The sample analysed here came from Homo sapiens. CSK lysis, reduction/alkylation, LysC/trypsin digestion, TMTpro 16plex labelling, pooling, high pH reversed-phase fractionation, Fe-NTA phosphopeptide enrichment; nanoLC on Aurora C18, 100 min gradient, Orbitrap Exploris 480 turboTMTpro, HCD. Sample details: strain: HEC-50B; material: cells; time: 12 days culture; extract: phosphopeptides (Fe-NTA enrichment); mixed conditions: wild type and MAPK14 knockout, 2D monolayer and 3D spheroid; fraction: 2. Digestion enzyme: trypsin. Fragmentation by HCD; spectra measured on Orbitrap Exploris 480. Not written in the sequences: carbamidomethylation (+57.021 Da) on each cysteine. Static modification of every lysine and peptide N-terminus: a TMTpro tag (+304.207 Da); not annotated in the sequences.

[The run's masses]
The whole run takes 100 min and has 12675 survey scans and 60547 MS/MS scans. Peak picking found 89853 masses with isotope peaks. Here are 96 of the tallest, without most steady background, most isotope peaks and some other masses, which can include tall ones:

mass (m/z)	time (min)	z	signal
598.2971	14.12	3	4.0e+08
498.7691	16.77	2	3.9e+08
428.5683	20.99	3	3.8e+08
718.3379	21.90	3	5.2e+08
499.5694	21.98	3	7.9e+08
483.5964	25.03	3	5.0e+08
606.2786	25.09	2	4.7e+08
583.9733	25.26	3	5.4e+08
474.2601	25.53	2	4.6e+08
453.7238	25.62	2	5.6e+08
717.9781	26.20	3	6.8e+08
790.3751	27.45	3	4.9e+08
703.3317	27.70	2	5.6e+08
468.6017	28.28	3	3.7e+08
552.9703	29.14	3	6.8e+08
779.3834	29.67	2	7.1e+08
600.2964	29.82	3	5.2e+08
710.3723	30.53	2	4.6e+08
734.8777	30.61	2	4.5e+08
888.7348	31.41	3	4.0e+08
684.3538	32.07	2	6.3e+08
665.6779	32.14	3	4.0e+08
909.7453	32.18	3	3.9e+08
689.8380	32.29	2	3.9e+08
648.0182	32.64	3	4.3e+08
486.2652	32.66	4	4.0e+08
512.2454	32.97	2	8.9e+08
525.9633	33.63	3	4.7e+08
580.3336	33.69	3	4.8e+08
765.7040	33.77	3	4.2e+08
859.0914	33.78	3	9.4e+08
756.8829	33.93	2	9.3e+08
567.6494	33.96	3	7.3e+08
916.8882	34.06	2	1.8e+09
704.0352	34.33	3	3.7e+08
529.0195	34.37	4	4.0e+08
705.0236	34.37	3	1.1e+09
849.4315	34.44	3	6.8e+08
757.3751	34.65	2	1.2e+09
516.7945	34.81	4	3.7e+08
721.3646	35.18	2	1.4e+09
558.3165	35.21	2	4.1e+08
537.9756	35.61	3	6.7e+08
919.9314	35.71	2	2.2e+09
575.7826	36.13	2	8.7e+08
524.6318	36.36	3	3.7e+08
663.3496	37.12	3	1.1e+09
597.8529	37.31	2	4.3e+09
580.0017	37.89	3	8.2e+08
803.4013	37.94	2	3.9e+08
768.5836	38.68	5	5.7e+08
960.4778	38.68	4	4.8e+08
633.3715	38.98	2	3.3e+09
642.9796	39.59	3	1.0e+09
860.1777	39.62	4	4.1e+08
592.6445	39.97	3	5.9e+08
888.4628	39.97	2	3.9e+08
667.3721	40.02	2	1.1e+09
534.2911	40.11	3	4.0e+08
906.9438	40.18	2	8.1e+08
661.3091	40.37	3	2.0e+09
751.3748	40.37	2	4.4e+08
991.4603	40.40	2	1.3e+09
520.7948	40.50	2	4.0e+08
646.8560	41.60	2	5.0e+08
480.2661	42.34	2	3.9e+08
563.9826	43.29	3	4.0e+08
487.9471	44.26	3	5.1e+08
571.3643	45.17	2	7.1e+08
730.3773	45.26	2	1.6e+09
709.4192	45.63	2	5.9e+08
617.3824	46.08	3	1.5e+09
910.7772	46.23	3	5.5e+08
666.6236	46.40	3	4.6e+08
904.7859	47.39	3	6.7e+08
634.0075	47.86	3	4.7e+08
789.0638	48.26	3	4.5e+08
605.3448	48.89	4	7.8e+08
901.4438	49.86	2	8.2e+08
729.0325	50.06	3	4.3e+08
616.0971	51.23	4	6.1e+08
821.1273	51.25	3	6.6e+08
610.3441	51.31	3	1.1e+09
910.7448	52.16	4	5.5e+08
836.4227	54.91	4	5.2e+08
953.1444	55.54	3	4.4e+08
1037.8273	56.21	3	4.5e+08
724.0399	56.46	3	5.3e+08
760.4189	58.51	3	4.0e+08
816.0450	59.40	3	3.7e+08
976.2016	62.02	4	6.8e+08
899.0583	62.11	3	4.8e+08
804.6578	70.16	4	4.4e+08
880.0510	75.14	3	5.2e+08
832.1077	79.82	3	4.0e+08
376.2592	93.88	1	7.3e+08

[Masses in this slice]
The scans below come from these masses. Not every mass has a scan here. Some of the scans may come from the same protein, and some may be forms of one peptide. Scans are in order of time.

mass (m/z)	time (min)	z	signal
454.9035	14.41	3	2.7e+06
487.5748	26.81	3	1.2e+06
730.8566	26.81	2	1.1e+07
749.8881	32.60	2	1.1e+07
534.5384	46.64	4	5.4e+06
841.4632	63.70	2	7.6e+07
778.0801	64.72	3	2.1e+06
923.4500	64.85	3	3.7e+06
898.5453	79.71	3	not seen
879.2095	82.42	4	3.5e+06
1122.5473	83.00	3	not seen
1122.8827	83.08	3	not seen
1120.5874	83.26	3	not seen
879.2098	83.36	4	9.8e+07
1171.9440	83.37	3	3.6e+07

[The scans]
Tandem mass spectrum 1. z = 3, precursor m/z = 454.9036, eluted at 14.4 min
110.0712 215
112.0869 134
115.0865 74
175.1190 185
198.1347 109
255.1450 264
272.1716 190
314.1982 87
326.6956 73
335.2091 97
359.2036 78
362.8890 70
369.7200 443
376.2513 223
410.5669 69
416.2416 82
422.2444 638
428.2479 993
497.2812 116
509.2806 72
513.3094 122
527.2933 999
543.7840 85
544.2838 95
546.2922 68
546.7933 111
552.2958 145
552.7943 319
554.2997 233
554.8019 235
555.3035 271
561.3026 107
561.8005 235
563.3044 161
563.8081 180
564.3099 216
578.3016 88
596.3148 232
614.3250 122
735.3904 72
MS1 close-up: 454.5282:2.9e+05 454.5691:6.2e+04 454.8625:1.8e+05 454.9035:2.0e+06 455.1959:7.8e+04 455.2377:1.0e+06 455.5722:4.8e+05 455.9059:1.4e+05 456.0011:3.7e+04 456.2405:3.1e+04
ID: AHRS[Phospho]PASPR
Confidence in the match: 99%
Source protein: U5 small nuclear ribonucleoprotein TSSC4 (TSSC4, Q9Y5U2)
What each peak is: 110.0712 imm H, 112.0869 imm R-NH3, 175.1190 y1, 255.1450 y2-NH3, 272.1716 y2, 326.6956 b3-NH3²⁺, 335.2091 b3²⁺, 359.2036 y3, 369.7200 b4-H3PO4²⁺, 376.2513 b1, 422.2444 prec-H3PO4³⁺, 497.2812 b7-H3PO4²⁺, 509.2806 y5-H2O, 513.3094 b2, 527.2933 y5, 596.3148 y6-H3PO4

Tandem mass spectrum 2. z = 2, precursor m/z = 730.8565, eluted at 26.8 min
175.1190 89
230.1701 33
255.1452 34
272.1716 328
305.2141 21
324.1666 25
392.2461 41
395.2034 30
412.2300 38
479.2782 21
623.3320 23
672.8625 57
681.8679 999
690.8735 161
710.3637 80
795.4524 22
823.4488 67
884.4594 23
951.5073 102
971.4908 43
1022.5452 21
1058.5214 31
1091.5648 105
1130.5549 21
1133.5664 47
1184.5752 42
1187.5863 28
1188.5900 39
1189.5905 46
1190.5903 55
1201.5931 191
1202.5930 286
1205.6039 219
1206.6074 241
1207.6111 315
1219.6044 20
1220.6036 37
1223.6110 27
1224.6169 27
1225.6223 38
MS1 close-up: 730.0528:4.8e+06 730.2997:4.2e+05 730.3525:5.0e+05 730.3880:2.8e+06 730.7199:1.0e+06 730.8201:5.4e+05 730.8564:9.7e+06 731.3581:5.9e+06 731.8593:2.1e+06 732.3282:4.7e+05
ID: SSSGSLQAS[Phospho]PR
Confidence in the match: 99%
Source protein: Enhancer of mRNA-decapping protein 4 (EDC4, Q6P2E9)
What each peak is: 175.1190 y1, 255.1452 y2-NH3, 272.1716 y2, 305.2141 tag ion, 392.2461 b1, 412.2300 y4-H3PO4, 479.2782 b2, 623.3320 b4, 681.8679 prec-H3PO4²⁺, 710.3637 b5, 795.4524 a6, 823.4488 b6, 884.4594 y9-H3PO4, 951.5073 b7, 971.4908 y10-H3PO4, 1022.5452 b8, 1091.5648 b9-H3PO4

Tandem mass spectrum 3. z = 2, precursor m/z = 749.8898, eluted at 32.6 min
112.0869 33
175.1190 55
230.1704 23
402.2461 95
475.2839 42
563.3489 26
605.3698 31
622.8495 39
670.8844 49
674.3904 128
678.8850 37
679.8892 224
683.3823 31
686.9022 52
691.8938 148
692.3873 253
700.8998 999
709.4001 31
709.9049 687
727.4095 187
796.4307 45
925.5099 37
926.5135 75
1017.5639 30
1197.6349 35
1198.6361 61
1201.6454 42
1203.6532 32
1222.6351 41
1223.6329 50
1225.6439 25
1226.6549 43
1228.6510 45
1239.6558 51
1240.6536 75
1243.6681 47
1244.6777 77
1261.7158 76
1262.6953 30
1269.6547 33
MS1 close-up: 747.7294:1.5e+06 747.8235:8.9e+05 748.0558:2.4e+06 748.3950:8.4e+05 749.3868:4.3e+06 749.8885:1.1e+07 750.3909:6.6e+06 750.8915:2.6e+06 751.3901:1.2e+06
ID: SGRS[Phospho]PVEGLGR
Confidence in the match: 75%
Source protein: U5 small nuclear ribonucleoprotein TSSC4 (TSSC4, Q9Y5U2), if the peptide is right
What each peak is: 112.0869 imm R-NH3, 175.1190 y1, 402.2461 y4, 605.3698 b3, 674.3904 b4-H3PO4, 700.8998 prec-H3PO4²⁺, 709.4001 y7-H2O, 727.4095 y7, 796.4307 y8-H3PO4

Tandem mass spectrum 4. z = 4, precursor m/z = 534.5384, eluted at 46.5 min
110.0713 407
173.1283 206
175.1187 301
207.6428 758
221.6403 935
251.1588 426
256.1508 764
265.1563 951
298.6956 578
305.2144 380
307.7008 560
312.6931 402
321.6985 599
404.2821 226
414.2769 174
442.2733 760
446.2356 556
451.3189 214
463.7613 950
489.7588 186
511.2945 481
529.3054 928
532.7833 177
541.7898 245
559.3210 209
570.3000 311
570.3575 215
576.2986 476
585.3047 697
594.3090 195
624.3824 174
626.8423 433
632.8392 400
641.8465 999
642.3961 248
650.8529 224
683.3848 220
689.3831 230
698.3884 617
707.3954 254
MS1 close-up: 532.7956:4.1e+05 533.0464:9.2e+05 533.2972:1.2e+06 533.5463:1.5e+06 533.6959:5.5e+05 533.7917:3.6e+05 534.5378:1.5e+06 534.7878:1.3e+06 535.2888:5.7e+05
ID: HSLLLSSS[Phospho]PNRIPSSR
Confidence in the match: 80%
Runners-up: HSLLLSS[Phospho]SPNRIPSSR [15%]
The peaks do not settle the modification site.
Source protein: Isoform 3 of PABIR family member 2 (PABIR2, Q7Z309-3) (or a close relative)
What each peak is under the best match: 110.0713 imm H, 175.1187 y1, 221.6403 b1²⁺, 256.1508 b2-H2O²⁺, 265.1563 b2²⁺, 305.2144 tag ion, 312.6931 b3-H2O²⁺, 321.6985 b3²⁺, 414.2769 a1, 442.2733 b1, 446.2356 y4, 463.7613 y8²⁺, 511.2945 b2-H2O, 529.3054 b2, 541.7898 y10-H3PO4²⁺, 559.3210 y5, 585.3047 y11-H3PO4²⁺, 624.3824 b3-H2O, 641.8465 y12-H3PO4²⁺, 698.3884 y6-NH3

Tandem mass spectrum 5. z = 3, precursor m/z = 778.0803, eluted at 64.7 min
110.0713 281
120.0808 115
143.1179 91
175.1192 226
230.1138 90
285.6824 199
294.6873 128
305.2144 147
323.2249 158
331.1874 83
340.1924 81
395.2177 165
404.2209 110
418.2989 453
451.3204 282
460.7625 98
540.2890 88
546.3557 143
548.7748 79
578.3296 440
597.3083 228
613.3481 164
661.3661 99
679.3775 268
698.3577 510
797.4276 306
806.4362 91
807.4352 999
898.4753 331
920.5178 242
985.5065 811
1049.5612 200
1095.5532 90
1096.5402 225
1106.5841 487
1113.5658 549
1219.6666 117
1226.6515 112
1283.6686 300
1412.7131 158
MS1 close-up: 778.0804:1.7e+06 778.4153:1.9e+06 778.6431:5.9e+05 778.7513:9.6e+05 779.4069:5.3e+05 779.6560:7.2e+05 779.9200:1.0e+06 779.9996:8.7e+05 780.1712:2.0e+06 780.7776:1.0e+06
ID: LCTQLEGLQSTVTGHVER
Confidence in the match: 99%
Source protein: Enhancer of mRNA-decapping protein 4 (EDC4, Q6P2E9)
What each peak is: 110.0713 imm H, 175.1192 y1, 230.1138 TQ internal, 305.2144 tag ion, 418.2989 b1, 540.2890 y4, 548.7748 y10-NH3²⁺, 578.3296 b2, 597.3083 y5, 661.3661 b3-H2O, 679.3775 b3, 698.3577 y6, 797.4276 y7, 807.4352 b4, 898.4753 y8, 920.5178 b5, 985.5065 y9, 1049.5612 b6, 1095.5532 y10-H2O, 1096.5402 y10-NH3, 1106.5841 b7, 1113.5658 y10, 1219.6666 b8, 1226.6515 y11, 1283.6686 y12, 1412.7131 y13

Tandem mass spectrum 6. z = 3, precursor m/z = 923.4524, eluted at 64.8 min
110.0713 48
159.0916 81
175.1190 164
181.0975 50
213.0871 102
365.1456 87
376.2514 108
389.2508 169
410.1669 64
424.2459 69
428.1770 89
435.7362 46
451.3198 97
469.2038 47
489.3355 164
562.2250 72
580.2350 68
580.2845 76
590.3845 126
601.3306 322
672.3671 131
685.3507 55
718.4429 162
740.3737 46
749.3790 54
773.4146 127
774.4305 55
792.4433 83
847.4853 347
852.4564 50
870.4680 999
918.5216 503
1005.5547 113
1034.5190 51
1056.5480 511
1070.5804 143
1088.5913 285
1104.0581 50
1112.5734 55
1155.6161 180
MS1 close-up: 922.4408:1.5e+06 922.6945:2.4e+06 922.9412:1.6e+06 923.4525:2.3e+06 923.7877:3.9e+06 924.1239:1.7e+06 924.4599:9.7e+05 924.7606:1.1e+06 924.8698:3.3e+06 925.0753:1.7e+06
ID: ALTQEAST[Phospho]PDSQVWPTAPDITR
Confidence in the match: 75%
Runners-up: ALTQEASTPDS[Phospho]QVWPTAPDITR [20%]
The peaks do not settle the modification site.
Source protein: Enhancer of mRNA-decapping protein 4 (EDC4, Q6P2E9)
What each peak is under the best match: 159.0916 imm W, 175.1190 y1, 213.0871 PD internal, 376.2514 b1, 389.2508 y3, 428.1770 PDSQ internal, 435.7362 y8²⁺, 489.3355 b2, 590.3845 b3, 601.3306 y5, 672.3671 y6, 718.4429 b4, 773.4146 y7, 847.4853 b5, 852.4564 y8-H2O, 870.4680 y8, 918.5216 b6, 1005.5547 b7, 1056.5480 y9, 1088.5913 b8-H3PO4, 1155.6161 y10

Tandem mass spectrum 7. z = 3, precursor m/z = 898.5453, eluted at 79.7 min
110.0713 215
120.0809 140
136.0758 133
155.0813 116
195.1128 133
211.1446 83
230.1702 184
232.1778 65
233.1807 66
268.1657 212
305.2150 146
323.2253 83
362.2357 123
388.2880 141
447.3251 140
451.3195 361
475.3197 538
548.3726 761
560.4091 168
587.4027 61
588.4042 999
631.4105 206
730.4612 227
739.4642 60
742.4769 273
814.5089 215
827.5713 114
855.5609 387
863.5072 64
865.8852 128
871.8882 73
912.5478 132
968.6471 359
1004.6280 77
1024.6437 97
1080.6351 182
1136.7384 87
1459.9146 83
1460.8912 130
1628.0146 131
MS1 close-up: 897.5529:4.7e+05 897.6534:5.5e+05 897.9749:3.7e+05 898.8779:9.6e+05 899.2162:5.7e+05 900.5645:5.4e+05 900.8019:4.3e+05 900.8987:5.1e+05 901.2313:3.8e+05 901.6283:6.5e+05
ID: GLLPGLLPAPADKLT[Phospho]PK
Confidence in the match: 99%
Source protein: Enhancer of mRNA-decapping protein 4 (EDC4, Q6P2E9)
What each peak is: 155.0813 PG internal, 211.1446 LP internal, 268.1657 LPG internal, 305.2150 tag ion, 362.2357 b1, 447.3251 a2, 451.3195 y1, 475.3197 b2, 548.3726 y2, 560.4091 a3, 588.4042 b3, 631.4105 y3-H3PO4, 730.4612 y8-H3PO4²⁺, 742.4769 b5, 814.5089 y10-H3PO4²⁺, 827.5713 a6, 855.5609 b6, 865.8852 prec-H3PO4³⁺, 968.6471 b7, 1004.6280 y14-H3PO4²⁺, 1024.6437 b15-H3PO4²⁺, 1136.7384 b9, 1459.9146 y8-H3PO4, 1628.0146 y10-H3PO4

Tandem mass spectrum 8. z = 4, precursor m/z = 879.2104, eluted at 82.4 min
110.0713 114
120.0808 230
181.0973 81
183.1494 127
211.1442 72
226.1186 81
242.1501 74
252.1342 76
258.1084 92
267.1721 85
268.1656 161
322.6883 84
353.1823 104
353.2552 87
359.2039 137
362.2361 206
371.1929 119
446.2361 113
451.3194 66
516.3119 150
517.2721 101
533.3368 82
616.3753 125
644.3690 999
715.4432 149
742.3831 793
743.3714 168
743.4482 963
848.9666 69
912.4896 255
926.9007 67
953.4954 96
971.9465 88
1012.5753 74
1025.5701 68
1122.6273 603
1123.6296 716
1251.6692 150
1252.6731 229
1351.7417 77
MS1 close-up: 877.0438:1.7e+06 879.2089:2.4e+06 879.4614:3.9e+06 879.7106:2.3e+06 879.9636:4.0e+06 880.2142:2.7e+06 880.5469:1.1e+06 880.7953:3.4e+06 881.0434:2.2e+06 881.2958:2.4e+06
ID: GPGQVPTATS[Phospho]ALSLELQEVEPLGLPQASPSR
Confidence in the match: 40%
Runners-up: GPGQVPTAT[Phospho]SALSLELQEVEPLGLPQASPSR [25%]; GPGQVPTATSALS[Phospho]LELQEVEPLGLPQASPSR [20%]
The peaks do not settle the modification site.
Source protein: Enhancer of mRNA-decapping protein 4 (EDC4, Q6P2E9)
What each peak is under the best match: 183.1494 PL-CO internal, 211.1442 PL internal, 226.1186 PQ internal, 242.1501 LQ internal, 258.1084 QE internal, 268.1656 PLG internal, 353.1823 ELQ-H2O internal, 359.2039 y3, 362.2361 b1, 371.1929 ELQ internal, 446.2361 y4, 516.3119 b3, 517.2721 y5, 616.3753 a4, 644.3690 b4, 742.3831 y7, 912.4896 y9, 1012.5753 b8, 1025.5701 y10, 1122.6273 y11, 1123.6296 y11+i, 1251.6692 y12, 1252.6731 y12+i

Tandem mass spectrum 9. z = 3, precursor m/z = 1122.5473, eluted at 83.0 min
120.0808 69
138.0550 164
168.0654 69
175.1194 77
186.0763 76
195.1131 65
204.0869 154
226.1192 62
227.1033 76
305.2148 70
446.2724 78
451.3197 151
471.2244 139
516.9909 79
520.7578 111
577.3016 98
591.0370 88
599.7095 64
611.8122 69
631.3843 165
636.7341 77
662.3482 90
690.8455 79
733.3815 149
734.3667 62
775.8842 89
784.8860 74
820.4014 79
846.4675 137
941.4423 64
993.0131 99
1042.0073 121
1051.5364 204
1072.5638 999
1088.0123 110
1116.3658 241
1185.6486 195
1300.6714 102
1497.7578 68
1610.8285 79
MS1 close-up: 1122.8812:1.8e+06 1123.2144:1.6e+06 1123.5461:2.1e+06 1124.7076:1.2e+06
ID: TRS[Phospho]PDVIS[Phospho]SASTALSQDIPEIASEALSR
Confidence in the match: 85%
Runners-up: T[Phospho]RSPDVIS[Phospho]SASTALSQDIPEIASEALSR [5%]; TRS[Phospho]PDVISS[Phospho]ASTALSQDIPEIASEALSR [5%]
The peaks do not settle the modification site.
Source protein: Enhancer of mRNA-decapping protein 4 (EDC4, Q6P2E9)
What each peak is under the best match: 175.1194 y1, 227.1033 PE internal, 305.2148 tag ion, 446.2724 y4, 471.2244 b5²⁺, 520.7578 b6²⁺, 577.3016 b7²⁺, 611.8122 b8-H3PO4²⁺, 631.3843 b3-H3PO4, 662.3482 y6, 690.8455 b10-H3PO4²⁺, 733.3815 y7, 734.3667 b11-H3PO4²⁺, 784.8860 b12-H3PO4²⁺, 820.4014 b13-H3PO4²⁺, 846.4675 y8, 941.4423 b5, 1042.0073 b17-H3PO4²⁺, 1072.5638 y10, 1185.6486 y11, 1300.6714 y12, 1497.7578 y14-H2O, 1610.8285 y15-H2O

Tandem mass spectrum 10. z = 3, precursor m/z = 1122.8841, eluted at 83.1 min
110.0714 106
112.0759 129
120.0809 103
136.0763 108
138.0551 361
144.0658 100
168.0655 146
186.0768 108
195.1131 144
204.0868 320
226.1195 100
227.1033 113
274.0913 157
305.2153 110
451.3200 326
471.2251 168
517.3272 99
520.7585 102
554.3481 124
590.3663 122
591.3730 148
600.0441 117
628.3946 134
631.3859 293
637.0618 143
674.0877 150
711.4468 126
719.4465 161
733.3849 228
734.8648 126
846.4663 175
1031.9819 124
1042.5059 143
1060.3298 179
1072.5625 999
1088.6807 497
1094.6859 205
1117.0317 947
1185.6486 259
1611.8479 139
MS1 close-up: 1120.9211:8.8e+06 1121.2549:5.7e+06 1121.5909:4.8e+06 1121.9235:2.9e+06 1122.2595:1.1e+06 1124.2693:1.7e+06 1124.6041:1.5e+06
ID: TRS[Phospho]PDVISSASTALS[Phospho]QDIPEIASEALSR isolated at M+1
Confidence in the match: 35%
Runners-up: TRS[Phospho]PDVISSAS[Phospho]TALSQDIPEIASEALSR isolated at M+1 [15%]; TRS[Phospho]PDVISS[Phospho]ASTALSQDIPEIASEALSR isolated at M+1 [15%]; TRS[Phospho]PDVIS[Phospho]SASTALSQDIPEIASEALSR isolated at M+1 [15%]
The peaks do not settle the modification site.
Source protein: Enhancer of mRNA-decapping protein 4 (EDC4, Q6P2E9), if the peptide is right
What each peak is under the best match: 305.2153 tag ion, 471.2251 b5²⁺, 520.7585 b6²⁺, 631.3859 b3-H3PO4, 733.3849 y7, 846.4663 y8, 1072.5625 y10, 1185.6486 y11

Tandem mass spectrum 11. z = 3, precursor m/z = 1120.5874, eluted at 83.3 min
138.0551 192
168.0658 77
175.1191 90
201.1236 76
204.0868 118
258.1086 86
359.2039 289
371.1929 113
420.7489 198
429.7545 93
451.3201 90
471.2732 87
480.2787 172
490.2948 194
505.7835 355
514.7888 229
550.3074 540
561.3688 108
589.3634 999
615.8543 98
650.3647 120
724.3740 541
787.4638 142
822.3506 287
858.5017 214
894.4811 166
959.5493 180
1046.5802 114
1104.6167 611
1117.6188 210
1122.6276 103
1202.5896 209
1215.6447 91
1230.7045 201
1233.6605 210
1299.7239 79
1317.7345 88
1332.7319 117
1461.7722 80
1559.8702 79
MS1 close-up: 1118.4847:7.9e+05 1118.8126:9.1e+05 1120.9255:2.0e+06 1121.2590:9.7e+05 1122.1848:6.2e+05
ID: GQVPTATSALSLELQEVEPLGLPQAS[Phospho]PSR
Confidence in the match: 98%
Source protein: Enhancer of mRNA-decapping protein 4 (EDC4, Q6P2E9)
What each peak is: 175.1191 y1, 201.1236 LS internal, 258.1086 QE internal, 359.2039 y3, 371.1929 ELQ internal, 490.2948 b2, 561.3688 a3, 589.3634 b3, 724.3740 y7-H3PO4, 787.4638 b5, 822.3506 y7, 858.5017 b6, 894.4811 y9-H3PO4, 959.5493 b7, 1046.5802 b8, 1104.6167 y11-H3PO4, 1117.6188 b9, 1202.5896 y11, 1230.7045 b10, 1233.6605 y12-H3PO4, 1299.7239 b11-H2O, 1317.7345 b11, 1332.7319 y13-H3PO4, 1461.7722 y14-H3PO4, 1559.8702 b13

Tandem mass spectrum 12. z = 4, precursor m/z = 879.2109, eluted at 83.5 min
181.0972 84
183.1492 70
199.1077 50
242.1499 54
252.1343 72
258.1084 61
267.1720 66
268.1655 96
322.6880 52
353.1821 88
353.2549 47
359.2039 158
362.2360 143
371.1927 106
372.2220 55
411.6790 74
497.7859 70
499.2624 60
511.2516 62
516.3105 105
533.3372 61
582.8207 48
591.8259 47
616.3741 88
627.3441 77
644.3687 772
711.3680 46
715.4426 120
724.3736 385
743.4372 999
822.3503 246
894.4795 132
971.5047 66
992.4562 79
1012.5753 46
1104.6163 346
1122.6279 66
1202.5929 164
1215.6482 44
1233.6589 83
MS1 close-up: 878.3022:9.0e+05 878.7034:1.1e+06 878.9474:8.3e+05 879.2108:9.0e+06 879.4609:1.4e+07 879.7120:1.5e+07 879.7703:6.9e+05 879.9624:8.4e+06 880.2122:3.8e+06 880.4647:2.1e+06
Compared with scan 11, the neutral mass is about 154.07 Da heavier. Recurring here: scan 11's y3, y7 and y11. Moved by the same mass: that scan's b2 to 644.3687 (b4 here), b3 to 743.4372 (b5 here), b6 to 1012.5753 (b8 here).
ID: GPGQVPTATSALSLELQEVEPLGLPQAS[Phospho]PSR
Confidence in the match: 90%
Source protein: Enhancer of mRNA-decapping protein 4 (EDC4, Q6P2E9)
What each peak is: 181.0972 PT-H2O internal, 199.1077 PT internal, 242.1499 LQ internal, 258.1084 QE internal, 268.1655 PLG internal, 353.1821 ELQ-H2O internal, 359.2039 y3, 362.2360 b1, 371.1927 ELQ internal, 411.6790 y7²⁺, 499.2624 y5-H3PO4, 516.3105 b3, 616.3741 a4, 627.3441 b4-NH3, 644.3687 b4, 715.4426 a5, 724.3736 y7-H3PO4, 743.4372 b5, 822.3503 y7, 894.4795 y9-H3PO4, 992.4562 y9, 1012.5753 b8, 1104.6163 y11-H3PO4, 1202.5929 y11, 1233.6589 y12-H3PO4

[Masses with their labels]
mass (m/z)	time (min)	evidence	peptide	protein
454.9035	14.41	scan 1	AHRS[Phospho]PASPR	TSSC4
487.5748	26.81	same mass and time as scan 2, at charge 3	SSSGSLQAS[Phospho]PR	EDC4
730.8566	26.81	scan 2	SSSGSLQAS[Phospho]PR	EDC4
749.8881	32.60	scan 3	SGRS[Phospho]PVEGLGR (uncertain)	TSSC4, if the peptide is right
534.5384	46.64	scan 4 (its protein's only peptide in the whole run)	HSLLLSSS[Phospho]PNRIPSSR (site uncertain)	PABIR2 (or a close relative) (rests on one peptide)
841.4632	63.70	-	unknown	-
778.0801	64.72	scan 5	LCTQLEGLQSTVTGHVER	EDC4
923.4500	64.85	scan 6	ALTQEAST[Phospho]PDSQVWPTAPDITR (site uncertain)	EDC4
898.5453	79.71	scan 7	GLLPGLLPAPADKLT[Phospho]PK	EDC4
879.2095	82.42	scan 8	GPGQVPTATS[Phospho]ALSLELQEVEPLGLPQASPSR (site uncertain)	EDC4
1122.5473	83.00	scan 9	TRS[Phospho]PDVIS[Phospho]SASTALSQDIPEIASEALSR (site uncertain)	EDC4
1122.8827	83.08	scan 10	TRS[Phospho]PDVISSASTALS[Phospho]QDIPEIASEALSR isolated at M+1 (only a guess)	EDC4, if the peptide is right
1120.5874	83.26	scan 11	GQVPTATSALSLELQEVEPLGLPQAS[Phospho]PSR	EDC4
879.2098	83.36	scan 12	GPGQVPTATSALSLELQEVEPLGLPQAS[Phospho]PSR	EDC4
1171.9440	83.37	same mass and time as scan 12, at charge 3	GPGQVPTATSALSLELQEVEPLGLPQAS[Phospho]PSR	EDC4

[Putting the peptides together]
- Scans 2, 5, 6, 7, 8, 9, 11 and 12: 7 peptides of Enhancer of mRNA-decapping protein 4 (EDC4, Q6P2E9). These scans cover residues 668-754, 814-835 and 975-992 of its 1401 residues. Scan 10 may belong here too.